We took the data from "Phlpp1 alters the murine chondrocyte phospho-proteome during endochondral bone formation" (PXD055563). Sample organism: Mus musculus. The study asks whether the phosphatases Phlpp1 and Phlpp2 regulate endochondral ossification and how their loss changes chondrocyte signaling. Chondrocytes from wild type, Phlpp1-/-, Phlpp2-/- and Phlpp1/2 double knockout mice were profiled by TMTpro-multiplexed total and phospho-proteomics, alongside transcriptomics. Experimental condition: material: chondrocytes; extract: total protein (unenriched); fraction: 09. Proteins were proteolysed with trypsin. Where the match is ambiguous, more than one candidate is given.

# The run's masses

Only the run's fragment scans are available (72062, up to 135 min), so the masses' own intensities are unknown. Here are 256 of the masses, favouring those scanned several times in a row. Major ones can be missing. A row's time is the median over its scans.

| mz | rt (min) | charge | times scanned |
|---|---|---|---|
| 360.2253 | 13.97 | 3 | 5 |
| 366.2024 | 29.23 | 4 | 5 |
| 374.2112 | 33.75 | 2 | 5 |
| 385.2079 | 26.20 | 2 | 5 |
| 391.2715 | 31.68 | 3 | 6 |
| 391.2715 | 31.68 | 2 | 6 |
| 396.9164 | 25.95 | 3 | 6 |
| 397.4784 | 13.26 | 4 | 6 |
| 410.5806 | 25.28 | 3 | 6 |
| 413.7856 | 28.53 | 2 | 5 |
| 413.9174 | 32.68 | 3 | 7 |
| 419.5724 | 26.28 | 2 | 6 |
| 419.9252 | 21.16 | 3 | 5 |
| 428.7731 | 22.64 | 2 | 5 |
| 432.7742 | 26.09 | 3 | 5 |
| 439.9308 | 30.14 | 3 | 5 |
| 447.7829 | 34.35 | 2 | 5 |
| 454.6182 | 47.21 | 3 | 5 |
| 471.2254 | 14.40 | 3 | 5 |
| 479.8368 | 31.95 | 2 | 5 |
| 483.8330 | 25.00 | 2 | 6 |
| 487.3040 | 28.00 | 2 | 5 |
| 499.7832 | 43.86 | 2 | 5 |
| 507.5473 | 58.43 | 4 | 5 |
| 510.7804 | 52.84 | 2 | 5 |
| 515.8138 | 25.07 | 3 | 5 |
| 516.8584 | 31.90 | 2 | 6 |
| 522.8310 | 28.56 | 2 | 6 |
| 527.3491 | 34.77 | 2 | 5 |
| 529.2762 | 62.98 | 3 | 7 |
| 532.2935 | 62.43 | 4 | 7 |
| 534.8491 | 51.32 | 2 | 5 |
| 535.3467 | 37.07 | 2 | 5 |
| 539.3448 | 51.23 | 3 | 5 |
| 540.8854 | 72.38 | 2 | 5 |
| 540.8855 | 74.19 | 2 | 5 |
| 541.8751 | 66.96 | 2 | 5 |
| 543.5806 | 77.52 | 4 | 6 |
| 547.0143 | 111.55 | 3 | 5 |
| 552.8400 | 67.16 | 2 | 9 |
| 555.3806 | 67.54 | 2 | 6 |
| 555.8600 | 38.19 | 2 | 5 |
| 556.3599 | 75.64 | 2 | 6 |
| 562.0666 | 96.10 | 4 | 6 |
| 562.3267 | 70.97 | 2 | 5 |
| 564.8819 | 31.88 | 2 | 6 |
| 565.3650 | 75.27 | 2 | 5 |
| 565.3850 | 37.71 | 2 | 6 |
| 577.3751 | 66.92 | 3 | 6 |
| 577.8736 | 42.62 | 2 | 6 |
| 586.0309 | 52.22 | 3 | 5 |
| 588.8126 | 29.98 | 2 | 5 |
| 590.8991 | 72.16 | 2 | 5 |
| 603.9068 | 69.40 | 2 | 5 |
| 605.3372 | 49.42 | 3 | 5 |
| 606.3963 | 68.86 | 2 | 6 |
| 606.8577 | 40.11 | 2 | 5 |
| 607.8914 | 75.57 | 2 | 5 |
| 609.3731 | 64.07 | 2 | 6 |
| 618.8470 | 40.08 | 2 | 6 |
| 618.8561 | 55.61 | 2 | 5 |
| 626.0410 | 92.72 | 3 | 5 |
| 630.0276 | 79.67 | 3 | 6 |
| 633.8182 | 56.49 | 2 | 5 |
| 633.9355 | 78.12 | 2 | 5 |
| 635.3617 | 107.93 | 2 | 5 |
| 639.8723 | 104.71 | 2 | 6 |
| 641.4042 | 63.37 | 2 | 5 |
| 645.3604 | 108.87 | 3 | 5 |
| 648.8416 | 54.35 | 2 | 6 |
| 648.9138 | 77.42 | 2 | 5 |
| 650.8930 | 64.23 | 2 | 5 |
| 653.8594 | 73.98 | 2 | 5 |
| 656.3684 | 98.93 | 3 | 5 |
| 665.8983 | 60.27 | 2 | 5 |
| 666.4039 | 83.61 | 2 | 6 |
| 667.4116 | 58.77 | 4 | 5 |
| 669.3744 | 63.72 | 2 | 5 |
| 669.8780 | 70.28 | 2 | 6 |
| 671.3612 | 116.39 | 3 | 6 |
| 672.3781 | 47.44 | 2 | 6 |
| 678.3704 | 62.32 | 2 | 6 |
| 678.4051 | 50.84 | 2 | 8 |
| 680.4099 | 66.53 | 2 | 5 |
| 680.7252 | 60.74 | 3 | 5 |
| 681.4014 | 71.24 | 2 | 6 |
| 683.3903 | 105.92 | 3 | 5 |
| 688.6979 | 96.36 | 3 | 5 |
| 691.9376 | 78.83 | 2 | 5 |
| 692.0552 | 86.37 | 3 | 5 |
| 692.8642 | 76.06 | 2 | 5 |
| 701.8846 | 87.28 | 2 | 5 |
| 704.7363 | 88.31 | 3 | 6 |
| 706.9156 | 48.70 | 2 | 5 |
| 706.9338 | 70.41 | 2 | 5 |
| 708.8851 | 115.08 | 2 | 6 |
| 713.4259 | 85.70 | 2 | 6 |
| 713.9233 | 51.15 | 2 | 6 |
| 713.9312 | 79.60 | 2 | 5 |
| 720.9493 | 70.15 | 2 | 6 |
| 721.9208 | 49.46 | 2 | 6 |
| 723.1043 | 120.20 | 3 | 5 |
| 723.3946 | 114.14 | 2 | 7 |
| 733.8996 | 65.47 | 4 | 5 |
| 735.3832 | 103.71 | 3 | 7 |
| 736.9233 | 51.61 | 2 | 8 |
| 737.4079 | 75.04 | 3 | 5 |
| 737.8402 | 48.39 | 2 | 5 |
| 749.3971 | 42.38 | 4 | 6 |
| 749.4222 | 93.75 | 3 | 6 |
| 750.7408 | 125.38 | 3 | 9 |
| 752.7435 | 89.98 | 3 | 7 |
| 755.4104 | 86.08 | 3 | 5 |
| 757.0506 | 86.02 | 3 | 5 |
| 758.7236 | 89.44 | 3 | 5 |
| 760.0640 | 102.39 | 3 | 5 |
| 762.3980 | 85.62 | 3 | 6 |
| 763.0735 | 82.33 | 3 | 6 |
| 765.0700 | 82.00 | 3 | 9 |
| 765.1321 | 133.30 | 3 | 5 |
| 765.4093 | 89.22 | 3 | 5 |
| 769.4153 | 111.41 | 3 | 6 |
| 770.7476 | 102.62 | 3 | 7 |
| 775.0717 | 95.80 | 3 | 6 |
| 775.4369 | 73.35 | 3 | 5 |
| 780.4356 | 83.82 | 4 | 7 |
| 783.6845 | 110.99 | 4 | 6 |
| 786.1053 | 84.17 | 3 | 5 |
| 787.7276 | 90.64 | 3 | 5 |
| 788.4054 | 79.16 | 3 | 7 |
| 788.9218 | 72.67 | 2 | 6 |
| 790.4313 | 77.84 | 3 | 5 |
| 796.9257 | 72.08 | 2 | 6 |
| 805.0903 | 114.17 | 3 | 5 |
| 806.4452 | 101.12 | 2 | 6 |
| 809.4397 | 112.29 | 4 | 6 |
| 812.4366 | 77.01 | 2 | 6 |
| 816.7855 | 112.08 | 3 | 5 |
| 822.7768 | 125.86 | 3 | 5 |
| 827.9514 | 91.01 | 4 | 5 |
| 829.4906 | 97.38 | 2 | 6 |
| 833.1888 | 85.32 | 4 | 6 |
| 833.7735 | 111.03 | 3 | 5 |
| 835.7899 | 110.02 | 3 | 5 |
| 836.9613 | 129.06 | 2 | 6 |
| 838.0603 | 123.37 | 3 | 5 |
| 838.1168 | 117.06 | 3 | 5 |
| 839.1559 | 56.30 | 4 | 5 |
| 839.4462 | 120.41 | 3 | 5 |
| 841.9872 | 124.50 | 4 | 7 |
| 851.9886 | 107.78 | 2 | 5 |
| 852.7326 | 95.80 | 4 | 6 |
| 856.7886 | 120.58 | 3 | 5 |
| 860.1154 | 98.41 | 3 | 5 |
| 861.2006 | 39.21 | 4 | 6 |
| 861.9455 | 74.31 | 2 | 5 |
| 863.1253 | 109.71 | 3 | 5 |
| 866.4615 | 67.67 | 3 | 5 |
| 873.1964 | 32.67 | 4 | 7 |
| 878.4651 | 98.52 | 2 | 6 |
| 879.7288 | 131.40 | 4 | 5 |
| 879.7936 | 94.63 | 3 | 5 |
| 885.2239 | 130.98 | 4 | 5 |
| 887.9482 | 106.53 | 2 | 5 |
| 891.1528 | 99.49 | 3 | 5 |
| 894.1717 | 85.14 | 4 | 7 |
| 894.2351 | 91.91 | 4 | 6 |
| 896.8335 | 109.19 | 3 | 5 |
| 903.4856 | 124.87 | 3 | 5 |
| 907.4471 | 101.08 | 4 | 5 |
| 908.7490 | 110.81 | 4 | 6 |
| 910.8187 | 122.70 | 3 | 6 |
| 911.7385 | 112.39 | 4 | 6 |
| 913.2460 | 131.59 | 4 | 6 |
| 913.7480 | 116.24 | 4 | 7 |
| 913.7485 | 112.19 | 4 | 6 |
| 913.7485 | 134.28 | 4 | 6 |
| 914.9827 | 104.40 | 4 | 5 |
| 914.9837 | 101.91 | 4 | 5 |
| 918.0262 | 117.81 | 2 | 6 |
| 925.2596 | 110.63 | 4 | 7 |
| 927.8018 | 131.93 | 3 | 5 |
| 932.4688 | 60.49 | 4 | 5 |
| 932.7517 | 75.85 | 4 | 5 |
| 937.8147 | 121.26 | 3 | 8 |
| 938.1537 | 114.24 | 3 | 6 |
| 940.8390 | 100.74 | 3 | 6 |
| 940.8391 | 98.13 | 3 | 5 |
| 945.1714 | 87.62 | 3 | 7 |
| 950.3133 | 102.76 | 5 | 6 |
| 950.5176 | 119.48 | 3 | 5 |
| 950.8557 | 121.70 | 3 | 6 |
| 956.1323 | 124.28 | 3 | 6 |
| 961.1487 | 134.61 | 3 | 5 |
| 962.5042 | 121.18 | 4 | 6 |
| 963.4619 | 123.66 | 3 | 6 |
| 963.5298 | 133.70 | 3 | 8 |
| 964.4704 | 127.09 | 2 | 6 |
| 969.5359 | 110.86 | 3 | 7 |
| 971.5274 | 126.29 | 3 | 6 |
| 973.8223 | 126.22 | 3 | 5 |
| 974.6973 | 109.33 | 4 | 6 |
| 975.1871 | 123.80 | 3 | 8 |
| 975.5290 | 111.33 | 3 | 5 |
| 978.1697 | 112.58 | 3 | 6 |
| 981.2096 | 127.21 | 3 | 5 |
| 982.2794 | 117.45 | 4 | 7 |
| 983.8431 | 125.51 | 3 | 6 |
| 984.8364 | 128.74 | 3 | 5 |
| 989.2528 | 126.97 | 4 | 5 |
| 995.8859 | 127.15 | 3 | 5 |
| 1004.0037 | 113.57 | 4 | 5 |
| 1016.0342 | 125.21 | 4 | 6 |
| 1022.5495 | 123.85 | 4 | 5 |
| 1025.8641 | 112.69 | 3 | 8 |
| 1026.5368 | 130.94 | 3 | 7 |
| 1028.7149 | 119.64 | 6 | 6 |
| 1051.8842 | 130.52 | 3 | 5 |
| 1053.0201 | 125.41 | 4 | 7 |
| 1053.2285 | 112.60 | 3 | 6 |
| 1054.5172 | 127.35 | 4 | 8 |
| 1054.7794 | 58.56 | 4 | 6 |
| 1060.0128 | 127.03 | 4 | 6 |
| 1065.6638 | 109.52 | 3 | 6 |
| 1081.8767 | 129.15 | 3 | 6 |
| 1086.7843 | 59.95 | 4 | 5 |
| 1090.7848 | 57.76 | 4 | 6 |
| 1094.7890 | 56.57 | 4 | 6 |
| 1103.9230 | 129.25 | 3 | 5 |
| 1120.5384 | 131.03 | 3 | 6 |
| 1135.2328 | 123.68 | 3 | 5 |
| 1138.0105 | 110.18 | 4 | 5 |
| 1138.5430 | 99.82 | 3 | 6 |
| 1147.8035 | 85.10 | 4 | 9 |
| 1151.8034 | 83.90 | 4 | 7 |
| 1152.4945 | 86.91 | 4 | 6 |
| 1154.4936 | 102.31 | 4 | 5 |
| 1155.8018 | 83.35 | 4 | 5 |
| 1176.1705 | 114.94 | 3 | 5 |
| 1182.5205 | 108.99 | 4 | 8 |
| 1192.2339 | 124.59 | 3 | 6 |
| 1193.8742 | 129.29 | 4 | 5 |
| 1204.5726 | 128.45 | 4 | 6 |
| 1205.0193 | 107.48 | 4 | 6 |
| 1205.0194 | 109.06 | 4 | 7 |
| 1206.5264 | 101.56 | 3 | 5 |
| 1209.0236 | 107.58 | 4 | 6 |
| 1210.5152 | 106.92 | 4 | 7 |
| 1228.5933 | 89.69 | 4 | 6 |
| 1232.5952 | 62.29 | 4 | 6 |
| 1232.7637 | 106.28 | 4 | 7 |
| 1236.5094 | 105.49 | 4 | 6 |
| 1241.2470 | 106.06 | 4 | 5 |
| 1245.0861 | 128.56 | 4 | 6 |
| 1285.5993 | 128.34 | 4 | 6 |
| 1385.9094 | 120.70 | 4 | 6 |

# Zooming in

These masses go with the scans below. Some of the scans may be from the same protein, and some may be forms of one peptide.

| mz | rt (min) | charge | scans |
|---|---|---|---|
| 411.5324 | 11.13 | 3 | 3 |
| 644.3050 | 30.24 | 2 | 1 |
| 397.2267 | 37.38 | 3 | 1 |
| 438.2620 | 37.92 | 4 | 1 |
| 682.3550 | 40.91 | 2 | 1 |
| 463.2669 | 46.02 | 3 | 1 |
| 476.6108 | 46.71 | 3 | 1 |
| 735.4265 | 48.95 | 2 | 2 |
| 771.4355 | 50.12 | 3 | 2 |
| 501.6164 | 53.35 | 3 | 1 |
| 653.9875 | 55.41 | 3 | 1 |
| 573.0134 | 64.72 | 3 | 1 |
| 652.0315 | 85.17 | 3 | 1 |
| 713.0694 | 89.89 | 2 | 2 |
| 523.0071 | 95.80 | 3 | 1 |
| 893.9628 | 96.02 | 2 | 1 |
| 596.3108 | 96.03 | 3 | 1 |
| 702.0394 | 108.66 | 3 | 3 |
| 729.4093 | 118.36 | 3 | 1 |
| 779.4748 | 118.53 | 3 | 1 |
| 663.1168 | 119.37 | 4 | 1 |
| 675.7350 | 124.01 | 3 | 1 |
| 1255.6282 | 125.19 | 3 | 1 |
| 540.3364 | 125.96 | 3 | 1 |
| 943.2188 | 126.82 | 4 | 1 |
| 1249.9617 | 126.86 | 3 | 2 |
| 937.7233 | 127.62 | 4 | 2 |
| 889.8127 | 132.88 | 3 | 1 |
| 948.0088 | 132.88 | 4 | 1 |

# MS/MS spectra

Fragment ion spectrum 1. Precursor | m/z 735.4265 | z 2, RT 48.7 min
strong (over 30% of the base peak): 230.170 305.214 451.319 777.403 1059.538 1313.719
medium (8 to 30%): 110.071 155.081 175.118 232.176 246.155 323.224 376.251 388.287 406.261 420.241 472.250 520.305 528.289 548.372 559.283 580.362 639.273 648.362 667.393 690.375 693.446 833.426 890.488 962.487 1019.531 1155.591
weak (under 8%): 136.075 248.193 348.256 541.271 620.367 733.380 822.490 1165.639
Fragment ions: y1 (451.319); y2 (580.362); y3 (693.446); y4 (822.490); b1 (406.261); b2 (520.305); b3 (648.362); b4 (777.403); b5 (890.488); b6 (1019.531); a3 (620.367); tag ion (305.214)
Ranked matches:
1. (tmtpro)-TNQELEK(tmtpro) (confident, 99%)

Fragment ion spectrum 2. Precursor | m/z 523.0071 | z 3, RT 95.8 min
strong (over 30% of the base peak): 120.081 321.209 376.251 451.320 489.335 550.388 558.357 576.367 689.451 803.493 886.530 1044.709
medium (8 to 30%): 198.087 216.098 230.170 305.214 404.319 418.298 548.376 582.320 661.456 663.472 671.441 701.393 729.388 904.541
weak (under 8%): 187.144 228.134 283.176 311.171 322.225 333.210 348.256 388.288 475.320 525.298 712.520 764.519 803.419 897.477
Fragment ions: y1 (451.320); y2 (550.388); y3 (663.472); y4 (764.519); b1 (376.251); b2 (489.335); b3 (576.367); b4 (689.451); b5 (803.493); b6 (904.541); b3-H2O (558.357); b4-H2O (671.441); b6-H2O (886.530); a1 (348.256); a3 (548.376); a4 (661.456); int NT-H2O (198.087); int NT (216.098); int IN (228.134); tag ion (305.214)
Ranked matches:
1. (tmtpro)-ALSINTLVK(tmtpro) (confident, 99%)

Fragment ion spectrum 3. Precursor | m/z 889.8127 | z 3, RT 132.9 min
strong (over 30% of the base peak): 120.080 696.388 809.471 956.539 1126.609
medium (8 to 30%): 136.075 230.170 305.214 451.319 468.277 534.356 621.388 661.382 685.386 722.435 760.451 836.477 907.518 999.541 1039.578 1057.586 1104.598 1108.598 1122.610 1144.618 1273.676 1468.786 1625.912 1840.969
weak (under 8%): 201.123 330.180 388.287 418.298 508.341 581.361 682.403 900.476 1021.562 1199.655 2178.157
Fragment ions: y1 (451.319); y3 (685.386); y5 (900.476); b1 (468.277); b2 (581.361); b3 (696.388); b4 (809.471); b5 (956.539); b6 (1057.586); b7 (1144.618); y2-CH4SO (534.356); y3-CH4SO (621.388); y4-CH4SO (722.435); y5-CH4SO (836.477); y6-CH4SO (999.541); y8-CH4SO (1199.655); b6-H2O (1039.578); b7-H2O (1126.609); b8-H2O (1273.676); int IS (201.123); imm(F) (120.080); imm(Y) (136.075); tag ion (305.214)
Ranked matches:
1. (tmtpro)-YLDLFTSFISLYNTSM(ox)K(tmtpro) (confident, 99%)

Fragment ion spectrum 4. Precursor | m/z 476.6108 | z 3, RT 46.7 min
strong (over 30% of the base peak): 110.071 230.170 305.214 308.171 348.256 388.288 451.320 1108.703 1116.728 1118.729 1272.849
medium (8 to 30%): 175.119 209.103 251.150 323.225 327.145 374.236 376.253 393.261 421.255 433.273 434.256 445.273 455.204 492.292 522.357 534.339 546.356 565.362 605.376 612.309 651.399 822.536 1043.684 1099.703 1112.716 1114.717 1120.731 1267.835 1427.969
Fragment ions: y1 (451.320); y2 (565.362); b2 (251.150); b3 (308.171); b4 (421.255); b5 (534.339); b6 (605.376); a4 (393.261); imm(H) (110.071); tag ion (305.214)
Ranked matches:
1. IHGIIAEENK(tmtpro) (confident, 99%)

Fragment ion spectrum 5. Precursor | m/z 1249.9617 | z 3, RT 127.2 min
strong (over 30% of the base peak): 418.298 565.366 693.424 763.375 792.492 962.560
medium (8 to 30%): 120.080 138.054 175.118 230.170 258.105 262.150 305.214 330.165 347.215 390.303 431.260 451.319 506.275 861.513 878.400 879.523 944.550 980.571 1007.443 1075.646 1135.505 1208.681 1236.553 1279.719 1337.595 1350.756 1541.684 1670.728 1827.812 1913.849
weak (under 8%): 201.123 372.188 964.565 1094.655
Fragment ions: y1 (175.118); y2 (262.150); y4 (506.275); y6 (763.375); y7 (878.400); y8 (1007.443); y9 (1135.505); y10 (1236.553); y11 (1337.595); y13 (1541.684); y14 (1670.728); y17 (1913.849); b1 (418.298); b2 (565.366); b3 (693.424); b4 (792.492); b5 (879.523); b6 (980.571); b8 (1208.681); b9 (1279.719); b10 (1350.756); b5-H2O (861.513); b6-H2O (962.560); b7-H2O (1075.646); a1 (390.303); int LS (201.123); int TLD (330.165); int LSGN (372.188); imm(F) (120.080); tag ion (305.214)
Ranked matches:
1. (tmtpro)-LFQVSTLDAALSGNLSGVEGFTTQEDQEMLSR (confident, 99%)

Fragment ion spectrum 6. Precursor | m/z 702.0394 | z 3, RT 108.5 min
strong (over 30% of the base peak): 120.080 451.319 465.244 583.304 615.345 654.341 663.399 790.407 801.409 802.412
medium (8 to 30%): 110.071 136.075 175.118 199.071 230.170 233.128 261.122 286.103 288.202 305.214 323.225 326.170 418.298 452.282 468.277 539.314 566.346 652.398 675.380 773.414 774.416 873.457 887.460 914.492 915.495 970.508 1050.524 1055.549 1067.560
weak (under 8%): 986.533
Fragment ions: y1 (451.319); y2 (566.346); y3 (663.399); b1 (465.244); b3 (675.380); b4 (790.407); b5 (887.460); b6 (1050.524); int PLD (326.170); imm(F) (120.080); imm(Y) (136.075); tag ion (305.214)
Ranked matches:
1. (tmtpro)-C(cam)PLDPYFIMPDK(tmtpro) (confident, 99%)

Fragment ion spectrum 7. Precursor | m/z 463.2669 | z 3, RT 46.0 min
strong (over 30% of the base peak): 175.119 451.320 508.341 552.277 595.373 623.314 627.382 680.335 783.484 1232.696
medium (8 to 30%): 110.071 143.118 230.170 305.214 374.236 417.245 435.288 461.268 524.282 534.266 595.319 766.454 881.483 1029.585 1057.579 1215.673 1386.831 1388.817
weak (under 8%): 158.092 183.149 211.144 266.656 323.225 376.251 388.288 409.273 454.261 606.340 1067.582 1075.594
Fragment ions: y1 (451.320); y2 (508.341); y3 (595.373); b2 (552.277); b3 (623.314); b4 (680.335); y5-H2O(2+) (374.236); b2-H2O (534.266); a2 (524.282); a3 (595.319); tag ion (305.214)
Ranked matches:
1. (tmtpro)-SC(cam)AGISGK(tmtpro) (confident, 99%)

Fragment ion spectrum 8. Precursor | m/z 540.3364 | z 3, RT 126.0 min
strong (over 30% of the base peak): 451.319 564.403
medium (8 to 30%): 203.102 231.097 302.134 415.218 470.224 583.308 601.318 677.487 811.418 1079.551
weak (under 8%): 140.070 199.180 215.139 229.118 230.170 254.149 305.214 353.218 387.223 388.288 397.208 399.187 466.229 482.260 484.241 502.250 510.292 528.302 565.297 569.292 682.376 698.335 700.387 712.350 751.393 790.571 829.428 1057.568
Fragment ions: y1 (451.319); y2 (564.403); y3 (677.487); y4 (790.571); b2 (231.097); b3 (302.134); b4 (415.218); b5 (502.250); b6 (601.318); b7 (700.387); b8 (829.428); b4-H2O (397.208); b5-H2O (484.241); b6-H2O (583.308); b7-H2O (682.376); b8-H2O (811.418); a2 (203.102); a4 (387.223); int VE (229.118); tag ion (305.214)
Ranked matches:
1. TEALSVVELLLK(tmtpro) (confident, 99%)

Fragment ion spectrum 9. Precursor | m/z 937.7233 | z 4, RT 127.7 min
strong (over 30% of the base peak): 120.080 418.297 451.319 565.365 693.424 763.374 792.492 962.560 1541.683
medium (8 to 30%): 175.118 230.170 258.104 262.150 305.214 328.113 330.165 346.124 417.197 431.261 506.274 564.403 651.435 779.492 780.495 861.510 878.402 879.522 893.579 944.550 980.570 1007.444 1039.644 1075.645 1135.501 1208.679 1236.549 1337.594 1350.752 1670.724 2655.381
Same neutral mass as scan 5, in a different charge state. Recurring here: that scan's y6, y7, y8, y9, y10, y11, y13 and y14.
Fragment ions: y1 (175.118); y2 (262.150); y4 (506.274); y6 (763.374); y7 (878.402); y8 (1007.444); y9 (1135.501); y10 (1236.549); y11 (1337.594); y13 (1541.683); y14 (1670.724); b1 (418.297); b2 (565.365); b3 (693.424); b4 (792.492); b5 (879.522); b6 (980.570); b8 (1208.679); b10 (1350.752); b5-H2O (861.510); b6-H2O (962.560); b7-H2O (1075.645); int TLD (330.165); int STLD (417.197); imm(F) (120.080); tag ion (305.214)
Ranked matches:
1. (tmtpro)-LFQVSTLDAALSGNLSGVEGFTTQEDQEMLSR (confident, 99%)

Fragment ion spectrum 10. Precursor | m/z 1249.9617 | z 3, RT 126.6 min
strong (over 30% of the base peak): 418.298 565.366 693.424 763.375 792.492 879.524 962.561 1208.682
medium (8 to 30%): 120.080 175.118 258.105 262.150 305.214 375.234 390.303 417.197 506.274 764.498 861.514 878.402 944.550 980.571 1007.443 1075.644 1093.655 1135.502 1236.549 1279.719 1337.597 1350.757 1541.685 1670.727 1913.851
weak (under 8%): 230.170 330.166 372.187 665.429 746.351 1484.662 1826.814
Same precursor as scan 5. The peaks in common include scan 5's y7, y8, y9, y10, y11, y13, y14 and y17.
Fragment ions: y1 (175.118); y2 (262.150); y3 (375.234); y4 (506.274); y6 (763.375); y7 (878.402); y8 (1007.443); y9 (1135.502); y10 (1236.549); y11 (1337.597); y12 (1484.662); y13 (1541.685); y14 (1670.727); y16 (1826.814); y17 (1913.851); b1 (418.298); b2 (565.366); b3 (693.424); b4 (792.492); b5 (879.524); b6 (980.571); b7 (1093.655); b8 (1208.682); b9 (1279.719); b10 (1350.757); y6-NH3 (746.351); b5-H2O (861.514); b6-H2O (962.561); b7-H2O (1075.644); a1 (390.303); a3 (665.429); a4 (764.498); int TLD (330.166); int LSGN (372.187); int STLD (417.197); imm(F) (120.080); tag ion (305.214)
Ranked matches:
1. (tmtpro)-LFQVSTLDAALSGNLSGVEGFTTQEDQEMLSR (confident, 99%)

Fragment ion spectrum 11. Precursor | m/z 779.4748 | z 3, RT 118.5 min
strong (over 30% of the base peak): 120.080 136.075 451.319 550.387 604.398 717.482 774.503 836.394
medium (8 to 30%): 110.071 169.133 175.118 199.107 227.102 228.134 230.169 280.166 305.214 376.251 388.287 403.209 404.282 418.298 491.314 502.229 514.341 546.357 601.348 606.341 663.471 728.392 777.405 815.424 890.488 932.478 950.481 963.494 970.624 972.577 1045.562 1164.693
Fragment ions: y1 (451.319); y2 (550.387); y3 (663.471); y7 (1164.693); b1 (404.282); b2 (491.314); b3 (604.398); b4 (717.482); b5 (774.503); b7 (970.624); int TP (199.107); int PE (227.102); int PEFQ (502.229); imm(F) (120.080); tag ion (305.214)
Ranked matches:
1. (tmtpro)-VSLLGPVTTPEFQLVK(tmtpro) (confident, 99%)

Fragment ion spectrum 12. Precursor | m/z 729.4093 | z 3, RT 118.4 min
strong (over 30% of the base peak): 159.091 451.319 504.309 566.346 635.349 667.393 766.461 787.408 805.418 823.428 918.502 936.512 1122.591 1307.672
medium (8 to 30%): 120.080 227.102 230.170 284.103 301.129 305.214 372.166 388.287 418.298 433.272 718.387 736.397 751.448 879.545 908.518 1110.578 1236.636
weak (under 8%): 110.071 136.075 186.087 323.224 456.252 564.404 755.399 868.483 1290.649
Fragment ions: y1 (451.319); y2 (566.346); y3 (667.393); y4 (766.461); y5 (879.545); b1 (433.272); b2 (504.309); b3 (635.349); b4 (736.397); b5 (823.428); b6 (936.512); b7 (1122.591); b8 (1236.636); b9 (1307.672); b4-H2O (718.387); b5-H2O (805.418); b6-H2O (918.502); b9-NH3 (1290.649); a6 (908.518); int NA (186.087); int WN (301.129); int WNA (372.166); imm(W) (159.091); tag ion (305.214)
Ranked matches:
1. (tmtpro)-QAMTSIWNALVTDK(tmtpro) (confident, 99%)

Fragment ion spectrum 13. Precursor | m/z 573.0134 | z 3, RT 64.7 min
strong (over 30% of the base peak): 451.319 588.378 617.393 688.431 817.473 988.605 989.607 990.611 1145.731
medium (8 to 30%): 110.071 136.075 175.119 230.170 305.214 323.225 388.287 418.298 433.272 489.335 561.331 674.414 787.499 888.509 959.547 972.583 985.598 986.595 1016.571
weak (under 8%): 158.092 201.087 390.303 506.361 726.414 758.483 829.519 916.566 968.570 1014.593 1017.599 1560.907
Fragment ions: y1 (451.319); y2 (588.378); y4 (758.483); y5 (829.519); b1 (418.298); b2 (489.335); b3 (617.393); b4 (688.431); b5 (817.473); b6 (888.509); b7 (959.547); b8 (1016.571); a1 (390.303); int AE (201.087); imm(H) (110.071); tag ion (305.214)
Ranked matches:
1. (tmtpro)-LAQAEAAGLHK(tmtpro) (confident, 99%)

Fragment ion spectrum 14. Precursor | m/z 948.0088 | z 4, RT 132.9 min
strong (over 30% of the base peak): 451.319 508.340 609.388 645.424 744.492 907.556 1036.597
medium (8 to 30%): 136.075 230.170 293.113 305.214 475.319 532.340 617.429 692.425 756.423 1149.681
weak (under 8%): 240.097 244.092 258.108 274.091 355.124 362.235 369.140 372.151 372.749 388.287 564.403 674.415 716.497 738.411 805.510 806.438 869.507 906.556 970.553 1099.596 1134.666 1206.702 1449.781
Fragment ions: y1 (451.319); y2 (508.340); y3 (609.388); y4 (756.423); y5 (869.507); y6 (970.553); y7 (1099.596); b1 (362.235); b2 (475.319); b3 (532.340); b4 (645.424); b5 (744.492); b6 (907.556); b7 (1036.597); b8 (1149.681); b9 (1206.702); b11 (1449.781); y4-CH4SO (692.425); y4-H2O (738.411); y5-CH4SO (805.510); y6-CH4SO (906.556); y8-CH4SO (1134.666); a4 (617.429); a5 (716.497); int EQ-H2O (240.097); int NE (244.092); int EQ (258.108); int YE (293.113); int NEQ (372.151); imm(Y) (136.075); tag ion (305.214)
Ranked matches:
1. (tmtpro)-GLGLVYELGNEQDQQELVSTLVETLM(ox)TGK(tmtpro) (confident, 99%)

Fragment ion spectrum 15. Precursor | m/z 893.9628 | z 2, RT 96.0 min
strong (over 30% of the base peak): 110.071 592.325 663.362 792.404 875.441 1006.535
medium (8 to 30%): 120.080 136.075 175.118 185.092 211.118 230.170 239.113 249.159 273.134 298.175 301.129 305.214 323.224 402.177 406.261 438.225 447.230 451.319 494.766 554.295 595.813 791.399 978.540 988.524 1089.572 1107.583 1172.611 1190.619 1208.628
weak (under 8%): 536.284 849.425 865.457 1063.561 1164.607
Fragment ions: b1 (406.261); b3 (592.325); b4 (663.362); b5 (792.404); b7 (1006.535); b8 (1107.583); b9 (1208.628); b6-H2O (875.441); b7-H2O (988.524); b8-H2O (1089.572); b9-H2O (1190.619); a7 (978.540); int TH-CO (211.118); int TH (239.113); int HY-CO (273.134); int HY (301.129); int THY (402.177); imm(H) (110.071); imm(F) (120.080); imm(Y) (136.075); tag ion (305.214)
Ranked matches:
1. (tmtpro)-TGEAETITTHYLF (confident, 99%)

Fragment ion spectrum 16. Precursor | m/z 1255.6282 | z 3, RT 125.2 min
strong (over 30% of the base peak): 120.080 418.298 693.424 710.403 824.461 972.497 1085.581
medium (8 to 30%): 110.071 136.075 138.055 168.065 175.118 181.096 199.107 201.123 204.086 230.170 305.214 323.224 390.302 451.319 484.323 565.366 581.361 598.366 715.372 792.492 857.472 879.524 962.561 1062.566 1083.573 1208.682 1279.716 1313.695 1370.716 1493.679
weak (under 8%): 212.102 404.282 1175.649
Fragment ions: y1 (175.118); b1 (418.298); b2 (565.366); b3 (693.424); b4 (792.492); b5 (879.524); b8 (1208.682); b9 (1279.716); y6-CH4SO (715.372); y13-CH4SO (1493.679); b6-H2O (962.561); a1 (390.302); imm(F) (120.080); tag ion (305.214)
Ranked matches:
1. (tmtpro)-LFQVSTLDAALSGNLSGVEGFTTQEDQEM(ox)LSR isolated at M+1 (fairly confident, 90%)

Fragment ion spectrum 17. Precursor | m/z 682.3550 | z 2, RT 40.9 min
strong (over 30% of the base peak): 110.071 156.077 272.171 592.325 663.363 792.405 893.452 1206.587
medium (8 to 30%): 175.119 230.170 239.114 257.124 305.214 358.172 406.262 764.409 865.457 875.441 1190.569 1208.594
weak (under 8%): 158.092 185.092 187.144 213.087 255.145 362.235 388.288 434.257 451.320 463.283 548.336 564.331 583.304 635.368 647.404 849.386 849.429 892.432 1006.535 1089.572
Compared with scan 15, this peptide measures about 423.22 Da lighter. Recurring here: scan 15's b1, b3, b4, b5 and b7.
Fragment ions: y1 (156.077); y2 (257.124); y3 (358.172); b1 (406.262); b2 (463.283); b3 (592.325); b4 (663.363); b5 (792.405); b6 (893.452); b7 (1006.535); y2-H2O (239.114); b6-H2O (875.441); b8-H2O (1089.572); a3 (564.331); a4 (635.368); a5 (764.409); a6 (865.457); imm(H) (110.071); tag ion (305.214)
Ranked matches:
1. (tmtpro)-TGEAETITTH (confident, 99%)

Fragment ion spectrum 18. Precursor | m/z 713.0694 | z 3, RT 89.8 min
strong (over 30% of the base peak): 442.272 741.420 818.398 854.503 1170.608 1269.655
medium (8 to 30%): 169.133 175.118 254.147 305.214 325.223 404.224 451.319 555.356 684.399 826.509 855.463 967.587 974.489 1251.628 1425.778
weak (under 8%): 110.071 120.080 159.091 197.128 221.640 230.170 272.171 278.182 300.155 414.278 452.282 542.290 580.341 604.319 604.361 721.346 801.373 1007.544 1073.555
Fragment ions: y1 (175.118); y3 (404.224); y6 (721.346); y7 (818.398); y9 (974.489); y10 (1073.555); y11 (1170.608); b1 (442.272); b1(2+) (221.640); b2 (555.356); b2(2+) (278.182); b3 (684.399); b4 (741.420); b5 (854.503); b6 (967.587); y7-NH3 (801.373); a1 (414.278); a5 (826.509); int PV-CO (169.133); int PV (197.128); int PVG (254.147); int LEG (300.155); imm(H) (110.071); tag ion (305.214)
Ranked matches:
1. (tmtpro)-HLEGLLPVGVPTTDTQR (confident, 99%)

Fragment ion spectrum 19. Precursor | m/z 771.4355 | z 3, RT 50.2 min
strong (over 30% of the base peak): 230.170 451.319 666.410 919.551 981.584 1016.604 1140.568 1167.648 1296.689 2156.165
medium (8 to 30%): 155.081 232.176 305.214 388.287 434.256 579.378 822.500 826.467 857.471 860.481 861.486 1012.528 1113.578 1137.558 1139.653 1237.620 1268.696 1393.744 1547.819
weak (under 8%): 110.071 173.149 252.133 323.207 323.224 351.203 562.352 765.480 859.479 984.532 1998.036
Fragment ions: y1 (451.319); y2 (579.378); y3 (666.410); y4 (765.480); y5 (822.500); y6 (919.551); y7 (1016.604); b1 (434.256); b3 (981.584); b5 (1167.648); b6 (1296.689); b7 (1393.744); b9 (1547.819); y2-NH3 (562.352); a5 (1139.653); a6 (1268.696); int PG (155.081); int PPG (252.133); int PPGV (351.203); tag ion (305.214)
Ranked matches:
1. (tmtpro)-EK(tmtpro)DGEEPPGVSQK(tmtpro) (confident, 99%)

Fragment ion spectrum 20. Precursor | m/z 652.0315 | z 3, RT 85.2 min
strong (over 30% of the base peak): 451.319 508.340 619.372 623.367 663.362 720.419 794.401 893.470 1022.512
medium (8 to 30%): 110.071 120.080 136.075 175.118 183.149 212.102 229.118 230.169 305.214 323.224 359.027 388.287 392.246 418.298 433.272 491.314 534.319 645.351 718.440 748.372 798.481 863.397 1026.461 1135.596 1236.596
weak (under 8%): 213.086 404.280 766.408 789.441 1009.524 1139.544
Fragment ions: y1 (451.319); y2 (508.340); y3 (623.367); y4 (720.419); b1 (433.272); b2 (534.319); b3 (663.362); b4 (794.401); b5 (893.470); b6 (1022.512); b7 (1135.596); y2-NH3 (491.314); b3-H2O (645.351); a4 (766.408); int PN(deam) (213.086); int VE (229.118); tag ion (305.214)
Ranked matches:
1. (tmtpro)-QTEMVELVPN(deam)GK(tmtpro) (confident, 99%)

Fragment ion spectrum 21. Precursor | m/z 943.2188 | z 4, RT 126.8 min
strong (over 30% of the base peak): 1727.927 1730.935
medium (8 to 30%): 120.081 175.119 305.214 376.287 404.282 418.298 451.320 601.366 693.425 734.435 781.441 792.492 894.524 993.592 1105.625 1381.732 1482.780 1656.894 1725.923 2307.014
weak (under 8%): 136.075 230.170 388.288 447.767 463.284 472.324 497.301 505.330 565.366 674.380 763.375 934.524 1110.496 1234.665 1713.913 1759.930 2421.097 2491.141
Fragment ions: y1 (175.119); y6 (763.375); y20(2+) (1110.496); y21 (2307.014); y23 (2491.141); b1 (418.298); b2 (565.366); b3 (693.425); b4 (792.492); imm(F) (120.081); tag ion (305.214)
Ranked matches:
1. (tmtpro)-LFQVSTLDAALSGNLSGVEGFTTQEDQEMLSR with a sodium ion in place of a proton (+21.982 Da); the site is not settled (tentative, 40%)

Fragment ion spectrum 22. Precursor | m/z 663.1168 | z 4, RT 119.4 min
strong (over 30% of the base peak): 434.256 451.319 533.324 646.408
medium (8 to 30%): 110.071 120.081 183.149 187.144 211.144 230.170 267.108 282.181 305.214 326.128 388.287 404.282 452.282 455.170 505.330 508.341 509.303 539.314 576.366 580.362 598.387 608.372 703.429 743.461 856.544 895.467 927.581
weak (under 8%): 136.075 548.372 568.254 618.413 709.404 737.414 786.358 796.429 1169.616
Fragment ions: y1 (451.319); y2 (580.362); y3 (709.404); y5 (895.467); b1 (434.256); b2 (533.324); b3 (646.408); b4 (743.461); b5 (856.544); b6 (927.581); a2 (505.330); a3 (618.413); int LP-CO (183.149); int LP (211.144); int HE (267.108); int PLA (282.181); int GMH (326.128); int GMHE (455.170); imm(H) (110.071); imm(F) (120.081); tag ion (305.214)
Ranked matches:
1. (tmtpro)-EVLPLAFLGMHEIADEEK(tmtpro) (confident, 99%)

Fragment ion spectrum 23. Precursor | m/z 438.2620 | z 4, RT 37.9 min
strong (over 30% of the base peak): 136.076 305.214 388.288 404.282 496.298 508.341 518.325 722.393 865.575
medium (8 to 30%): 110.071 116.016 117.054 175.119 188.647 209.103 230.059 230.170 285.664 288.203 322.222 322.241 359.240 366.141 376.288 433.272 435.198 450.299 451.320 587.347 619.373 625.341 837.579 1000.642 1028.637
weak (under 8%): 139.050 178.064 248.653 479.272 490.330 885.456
Fragment ions: y1 (175.119); y2 (288.203); y3 (359.240); y4 (496.298); y4(2+) (248.653); y5 (625.341); y6 (722.393); y7 (885.456); b1 (433.272); b2 (865.575); b3 (1028.637); y4-NH3 (479.272); a2 (837.579); a3 (1000.642); int PEHA (435.198); imm(H) (110.071); imm(Y) (136.076); tag ion (305.214)
Ranked matches:
1. (tmtpro)-QK(tmtpro)YPEHAIR (confident, 99%)

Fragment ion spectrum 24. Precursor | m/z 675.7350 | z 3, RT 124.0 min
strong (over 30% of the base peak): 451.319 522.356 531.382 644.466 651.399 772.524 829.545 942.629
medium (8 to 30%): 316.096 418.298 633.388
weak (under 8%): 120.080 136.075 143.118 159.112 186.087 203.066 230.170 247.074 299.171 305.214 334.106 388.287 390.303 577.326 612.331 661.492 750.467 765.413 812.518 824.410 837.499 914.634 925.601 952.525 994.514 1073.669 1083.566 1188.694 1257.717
Fragment ions: y1 (451.319); y2 (522.356); y3 (651.399); y4 (750.467); y5 (837.499); y6 (952.525); y7 (1083.566); b1 (418.298); b2 (531.382); b3 (644.466); b4 (772.524); b5 (829.545); b6 (942.629); b7 (1073.669); b8 (1188.694); y3-H2O (633.388); b5-NH3 (812.518); b6-NH3 (925.601); b9-H2O (1257.717); a1 (390.303); a6 (914.634); int QG (186.087); int DS (203.066); int MD (247.074); int LQG (299.171); int MDS-H2O (316.096); int MDS (334.106); tag ion (305.214)
Ranked matches:
1. (tmtpro)-LLLQGLMDSVEAK(tmtpro) (confident, 99%)

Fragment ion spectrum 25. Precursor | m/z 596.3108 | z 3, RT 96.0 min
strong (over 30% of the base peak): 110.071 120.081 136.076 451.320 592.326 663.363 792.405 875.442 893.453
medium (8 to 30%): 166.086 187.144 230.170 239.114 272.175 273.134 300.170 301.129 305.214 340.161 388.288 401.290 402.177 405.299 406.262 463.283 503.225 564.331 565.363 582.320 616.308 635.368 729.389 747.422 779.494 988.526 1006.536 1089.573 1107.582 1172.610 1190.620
Same neutral mass as scan 15, at another charge and at about the same time. Recurring here: scan 15's b1, b3, b4, b5, b7 and b8.
Fragment ions: y1 (166.086); b1 (406.262); b2 (463.283); b3 (592.326); b4 (663.363); b5 (792.405); b6 (893.453); b7 (1006.536); b8 (1107.582); b6-H2O (875.442); b7-H2O (988.526); b8-H2O (1089.573); b9-H2O (1190.620); a3 (564.331); a4 (635.368); int TH (239.114); int HY-CO (273.134); int HY (301.129); int TTH (340.161); int THY (402.177); int TTHY (503.225); imm(H) (110.071); imm(F) (120.081); imm(Y) (136.076); tag ion (305.214)
Ranked matches:
1. (tmtpro)-TGEAETITTHYLF (confident, 99%)

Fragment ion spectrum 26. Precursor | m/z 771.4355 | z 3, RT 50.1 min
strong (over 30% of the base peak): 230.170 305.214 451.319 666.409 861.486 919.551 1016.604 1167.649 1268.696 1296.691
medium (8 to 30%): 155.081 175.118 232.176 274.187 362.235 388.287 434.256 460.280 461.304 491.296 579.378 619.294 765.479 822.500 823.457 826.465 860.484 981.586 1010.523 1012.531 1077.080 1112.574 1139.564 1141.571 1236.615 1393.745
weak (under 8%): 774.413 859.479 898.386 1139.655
The same precursor as scan 19 and at about the same time. Recurring here: that scan's b7, y1, y2, y3, y4, y5, y6 and y7.
Fragment ions: y1 (451.319); y2 (579.378); y3 (666.409); y4 (765.479); y5 (822.500); y6 (919.551); y6(2+) (460.280); y7 (1016.604); b1 (434.256); b3 (981.586); b3(2+) (491.296); b5 (1167.649); b6 (1296.691); b7 (1393.745); b9(2+) (774.413); a5 (1139.655); a6 (1268.696); int PG (155.081); tag ion (305.214)
Ranked matches:
1. (tmtpro)-EK(tmtpro)DGEEPPGVSQK(tmtpro) (confident, 99%)

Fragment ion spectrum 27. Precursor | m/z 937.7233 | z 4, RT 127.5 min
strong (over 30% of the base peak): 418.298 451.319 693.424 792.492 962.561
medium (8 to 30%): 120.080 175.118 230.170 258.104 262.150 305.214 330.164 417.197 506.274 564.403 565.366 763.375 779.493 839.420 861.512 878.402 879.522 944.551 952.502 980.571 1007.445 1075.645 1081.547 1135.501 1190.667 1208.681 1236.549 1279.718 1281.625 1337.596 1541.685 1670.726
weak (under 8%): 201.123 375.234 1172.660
Same precursor as scan 9 and at about the same time. The peaks in common include scan 9's y6, y7, y8, y9, y10, y11, y13 and y14.
Fragment ions: y1 (175.118); y2 (262.150); y3 (375.234); y4 (506.274); y6 (763.375); y7 (878.402); y8 (1007.445); y9 (1135.501); y10 (1236.549); y11 (1337.596); y13 (1541.685); y14 (1670.726); b1 (418.298); b2 (565.366); b3 (693.424); b4 (792.492); b5 (879.522); b6 (980.571); b8 (1208.681); b9 (1279.718); b5-H2O (861.512); b6-H2O (962.561); b7-H2O (1075.645); b8-H2O (1190.667); int LS (201.123); int TLD (330.164); int STLD (417.197); imm(F) (120.080); tag ion (305.214)
Ranked matches:
1. (tmtpro)-LFQVSTLDAALSGNLSGVEGFTTQEDQEMLSR (confident, 99%)
Likely co-fragmented peptide: (tmtpro)-YQDQLEAEIEETYANFIK(tmtpro) (3+, m/z 938.16): y1 (451.319); y2 (564.403); b4 (839.420); b5 (952.502); b6 (1081.547); b8 (1281.625)

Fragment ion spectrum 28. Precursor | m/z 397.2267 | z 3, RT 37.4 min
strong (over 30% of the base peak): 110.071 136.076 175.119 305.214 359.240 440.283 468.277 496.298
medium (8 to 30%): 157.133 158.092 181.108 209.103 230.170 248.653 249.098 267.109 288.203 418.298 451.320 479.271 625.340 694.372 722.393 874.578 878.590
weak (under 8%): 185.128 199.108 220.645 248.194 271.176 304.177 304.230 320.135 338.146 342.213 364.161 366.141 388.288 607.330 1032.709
Against scan 23, this peptide measures about 560.36 Da lighter. The peaks in common include scan 23's y1, y2, y3, y4, y4(2+), y5 and y6. Shifted by that mass: scan 23's b3 to 468.277 (b1 here).
Fragment ions: y1 (175.119); y2 (288.203); y3 (359.240); y4 (496.298); y4(2+) (248.653); y5 (625.340); y6 (722.393); b1 (468.277); b3 (694.372); y1-NH3 (158.092); y2-NH3 (271.176); y3-NH3 (342.213); y4-NH3 (479.271); y5-H2O (607.330); a1 (440.283); int AI-CO (157.133); int HA-CO (181.108); int AI (185.128); int HA (209.103); int EH-H2O (249.098); int EH (267.109); int EHA-H2O (320.135); int EHA (338.146); int PEH (364.161); imm(H) (110.071); imm(Y) (136.076); tag ion (305.214)
Ranked matches:
1. (tmtpro)-YPEHAIR (confident, 99%)

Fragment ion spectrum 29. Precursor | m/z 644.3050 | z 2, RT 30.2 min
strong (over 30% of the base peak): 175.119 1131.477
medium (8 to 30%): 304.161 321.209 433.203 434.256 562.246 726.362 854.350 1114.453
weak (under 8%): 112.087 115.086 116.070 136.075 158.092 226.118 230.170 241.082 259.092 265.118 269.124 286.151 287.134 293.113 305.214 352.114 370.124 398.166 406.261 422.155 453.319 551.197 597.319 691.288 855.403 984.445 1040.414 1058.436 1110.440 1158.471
Fragment ions: y1 (175.119); y2 (304.161); y3 (433.203); y4 (562.246); y5 (691.288); y6 (854.350); b1 (434.256); b2 (597.319); b3 (726.362); b4 (855.403); b5 (984.445); y1-NH3 (158.092); y2-H2O (286.151); y2-NH3 (287.134); a1 (406.261); int EE-H2O (241.082); int EE (259.092); int YE-CO (265.118); int YE (293.113); int YEE (422.155); int YEEE (551.197); imm(R-NH3) (112.087); imm(Y) (136.075); tag ion (305.214)
Ranked matches:
1. (tmtpro)-EYEEEER (confident, 99%)

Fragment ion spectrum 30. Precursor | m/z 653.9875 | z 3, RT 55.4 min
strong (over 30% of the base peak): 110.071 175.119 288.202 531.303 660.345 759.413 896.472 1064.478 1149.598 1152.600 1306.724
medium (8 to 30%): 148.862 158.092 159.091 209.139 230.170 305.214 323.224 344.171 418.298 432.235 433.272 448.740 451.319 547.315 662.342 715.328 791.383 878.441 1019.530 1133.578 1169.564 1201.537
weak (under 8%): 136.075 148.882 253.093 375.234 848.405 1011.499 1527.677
Fragment ions: y1 (175.119); y3 (432.235); y4 (531.303); y5 (660.345); y6 (759.413); y7 (896.472); y7(2+) (448.740); y8 (1011.499); y10 (1169.564); y13 (1527.677); b1 (433.272); b2 (547.315); b3 (662.342); b4 (791.383); b5 (848.405); b7 (1064.478); b8 (1201.537); b10(2+) (715.328); y1-NH3 (158.092); y2-NH3 (344.171); int DH (253.093); imm(H) (110.071); imm(W) (159.091); tag ion (305.214)
Ranked matches:
1. (tmtpro)-QNDEGTDHVEVAWR (confident, 99%)

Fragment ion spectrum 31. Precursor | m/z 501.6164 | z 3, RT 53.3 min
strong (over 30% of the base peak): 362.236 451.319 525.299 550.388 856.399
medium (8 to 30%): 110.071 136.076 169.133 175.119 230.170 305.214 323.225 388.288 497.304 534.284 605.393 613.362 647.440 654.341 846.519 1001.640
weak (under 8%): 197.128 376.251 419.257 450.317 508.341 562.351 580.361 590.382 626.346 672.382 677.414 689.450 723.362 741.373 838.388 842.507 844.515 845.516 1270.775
Fragment ions: y1 (451.319); y2 (550.388); y3 (647.440); b1 (362.236); b2 (525.299); b3 (654.341); b4 (741.373); b5 (856.399); b4-H2O (723.362); b5-H2O (838.388); a2 (497.304); a3 (626.346); int PV-CO (169.133); int PV (197.128); imm(Y) (136.076); tag ion (305.214)
Ranked matches:
1. (tmtpro)-GYESDPVK(tmtpro) (confident, 99%)

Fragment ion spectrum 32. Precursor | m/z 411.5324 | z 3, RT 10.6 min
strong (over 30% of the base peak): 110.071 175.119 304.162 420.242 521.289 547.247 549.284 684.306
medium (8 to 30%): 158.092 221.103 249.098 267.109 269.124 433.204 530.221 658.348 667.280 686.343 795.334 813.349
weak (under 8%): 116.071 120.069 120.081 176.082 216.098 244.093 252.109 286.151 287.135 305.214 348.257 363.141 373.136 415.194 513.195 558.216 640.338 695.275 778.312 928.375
Fragment ions: y1 (175.119); y2 (304.162); y3 (433.204); y4 (547.247); y5 (684.306); y6 (813.349); b1 (420.242); b2 (549.284); b3 (686.343); y1-NH3 (158.092); y2-H2O (286.151); y2-NH3 (287.135); y3-H2O (415.194); y4-NH3 (530.221); y5-NH3 (667.280); y6-H2O (795.334); a2 (521.289); a3 (658.348); int NE-CO (216.098); int NE (244.093); int EH-H2O (249.098); int HN (252.109); int EH (267.109); int NEE (373.136); imm(H) (110.071); tag ion (305.214)
Ranked matches:
1. (tmtpro)-DEHNEER (confident, 99%)

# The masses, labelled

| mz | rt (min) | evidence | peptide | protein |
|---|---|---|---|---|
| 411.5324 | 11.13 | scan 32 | (tmtpro)-DEHNEER | Mcm5 |
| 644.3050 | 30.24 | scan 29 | (tmtpro)-EYEEEER | Cdc37 |
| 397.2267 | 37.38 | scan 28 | (tmtpro)-YPEHAIR | Mcm5 |
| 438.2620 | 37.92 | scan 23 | (tmtpro)-QK(tmtpro)YPEHAIR | Mcm5 |
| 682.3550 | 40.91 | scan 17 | (tmtpro)-TGEAETITTH | Kdelr2 (or a close relative) |
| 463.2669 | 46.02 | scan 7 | (tmtpro)-SC(cam)AGISGK(tmtpro) | Kdelr2 (or a close relative) |
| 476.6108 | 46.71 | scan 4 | IHGIIAEENK(tmtpro) | Tbc1d9b |
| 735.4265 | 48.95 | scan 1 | (tmtpro)-TNQELEK(tmtpro) | Racgap1 |
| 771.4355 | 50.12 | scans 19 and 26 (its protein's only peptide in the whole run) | (tmtpro)-EK(tmtpro)DGEEPPGVSQK(tmtpro) | Utp25 (rests on one peptide) |
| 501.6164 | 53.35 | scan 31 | (tmtpro)-GYESDPVK(tmtpro) | Top2b |
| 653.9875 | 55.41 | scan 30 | (tmtpro)-QNDEGTDHVEVAWR | B4galnt3 |
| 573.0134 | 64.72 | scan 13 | (tmtpro)-LAQAEAAGLHK(tmtpro) | Top2b |
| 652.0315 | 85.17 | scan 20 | (tmtpro)-QTEMVELVPN(deam)GK(tmtpro) | Slc38a3 |
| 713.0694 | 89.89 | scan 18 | (tmtpro)-HLEGLLPVGVPTTDTQR | Slc38a3 |
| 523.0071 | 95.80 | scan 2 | (tmtpro)-ALSINTLVK(tmtpro) | Ecpas |
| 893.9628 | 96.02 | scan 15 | (tmtpro)-TGEAETITTHYLF | Kdelr2 (or a close relative) |
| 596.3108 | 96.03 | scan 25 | (tmtpro)-TGEAETITTHYLF | Kdelr2 (or a close relative) |
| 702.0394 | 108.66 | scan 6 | (tmtpro)-C(cam)PLDPYFIMPDK(tmtpro) | Mcm5 |
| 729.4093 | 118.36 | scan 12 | (tmtpro)-QAMTSIWNALVTDK(tmtpro) | Ecpas |
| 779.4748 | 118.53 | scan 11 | (tmtpro)-VSLLGPVTTPEFQLVK(tmtpro) | Racgap1 |
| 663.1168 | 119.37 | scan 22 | (tmtpro)-EVLPLAFLGMHEIADEEK(tmtpro) | Ecpas |
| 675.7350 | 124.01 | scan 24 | (tmtpro)-LLLQGLMDSVEAK(tmtpro) | Ecpas |
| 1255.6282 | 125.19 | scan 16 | (tmtpro)-LFQVSTLDAALSGNLSGVEGFTTQEDQEM(ox)LSR isolated at M+1 | Mcm5 |
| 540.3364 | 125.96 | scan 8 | TEALSVVELLLK(tmtpro) | Ecpas |
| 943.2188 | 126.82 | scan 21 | (tmtpro)-LFQVSTLDAALSGNLSGVEGFTTQEDQEMLSR and a sodium ion in place of a proton (+21.982 Da), position not fixed by the fragments (only a guess) | Mcm5, if the peptide is right |
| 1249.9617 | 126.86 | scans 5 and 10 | (tmtpro)-LFQVSTLDAALSGNLSGVEGFTTQEDQEMLSR | Mcm5 |
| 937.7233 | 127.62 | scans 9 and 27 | (tmtpro)-LFQVSTLDAALSGNLSGVEGFTTQEDQEMLSR | Mcm5 |
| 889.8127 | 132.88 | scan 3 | (tmtpro)-YLDLFTSFISLYNTSM(ox)K(tmtpro) | Kdelr2 |
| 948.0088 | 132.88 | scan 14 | (tmtpro)-GLGLVYELGNEQDQQELVSTLVETLM(ox)TGK(tmtpro) | Ecpas |

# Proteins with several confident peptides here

- Scans 1 and 11: 2 peptides of Rac GTPase-activating protein 1 (Racgap1, Q9WVM1). These scans cover residues 48-54 and 569-584 of its 628 residues.
- Scans 2, 8, 12, 14, 22 and 24: 6 peptides of Proteasome adapter and scaffold protein ECM29 (Ecpas, Q6PDI5). These scans cover residues 875-887, 1003-1031, 1135-1148, 1267-1275, 1475-1492 and 1780-1791 of its 1840 residues.
- Scans 3, 7, 15, 17 and 25: 4 peptides of ER lumen protein-retaining receptor 2 (Kdelr2, Q9CQM2). These scans cover residues 28-35, 48-64 and 141-153 of its 212 residues. 3 of the peptides could also come from a close relative.
- Scans 5, 6, 9, 10, 16, 23, 27, 28 and 32: 5 peptides of DNA replication licensing factor MCM5 (Mcm5, P49718). These scans cover residues 207-218, 522-528, 643-674 and 701-709 of its 734 residues. Scan 21 may belong here too.
- Scans 13 and 31: 2 peptides of DNA topoisomerase 2-beta (Top2b, Q64511). These scans cover residues 986-996 and 1090-1097 of its 1612 residues.
- Scans 18 and 20: 2 peptides of Sodium-coupled neutral amino acid transporter 3 (Slc38a3, Q9DCP2). These scans cover residues 6-34 of its 505 residues.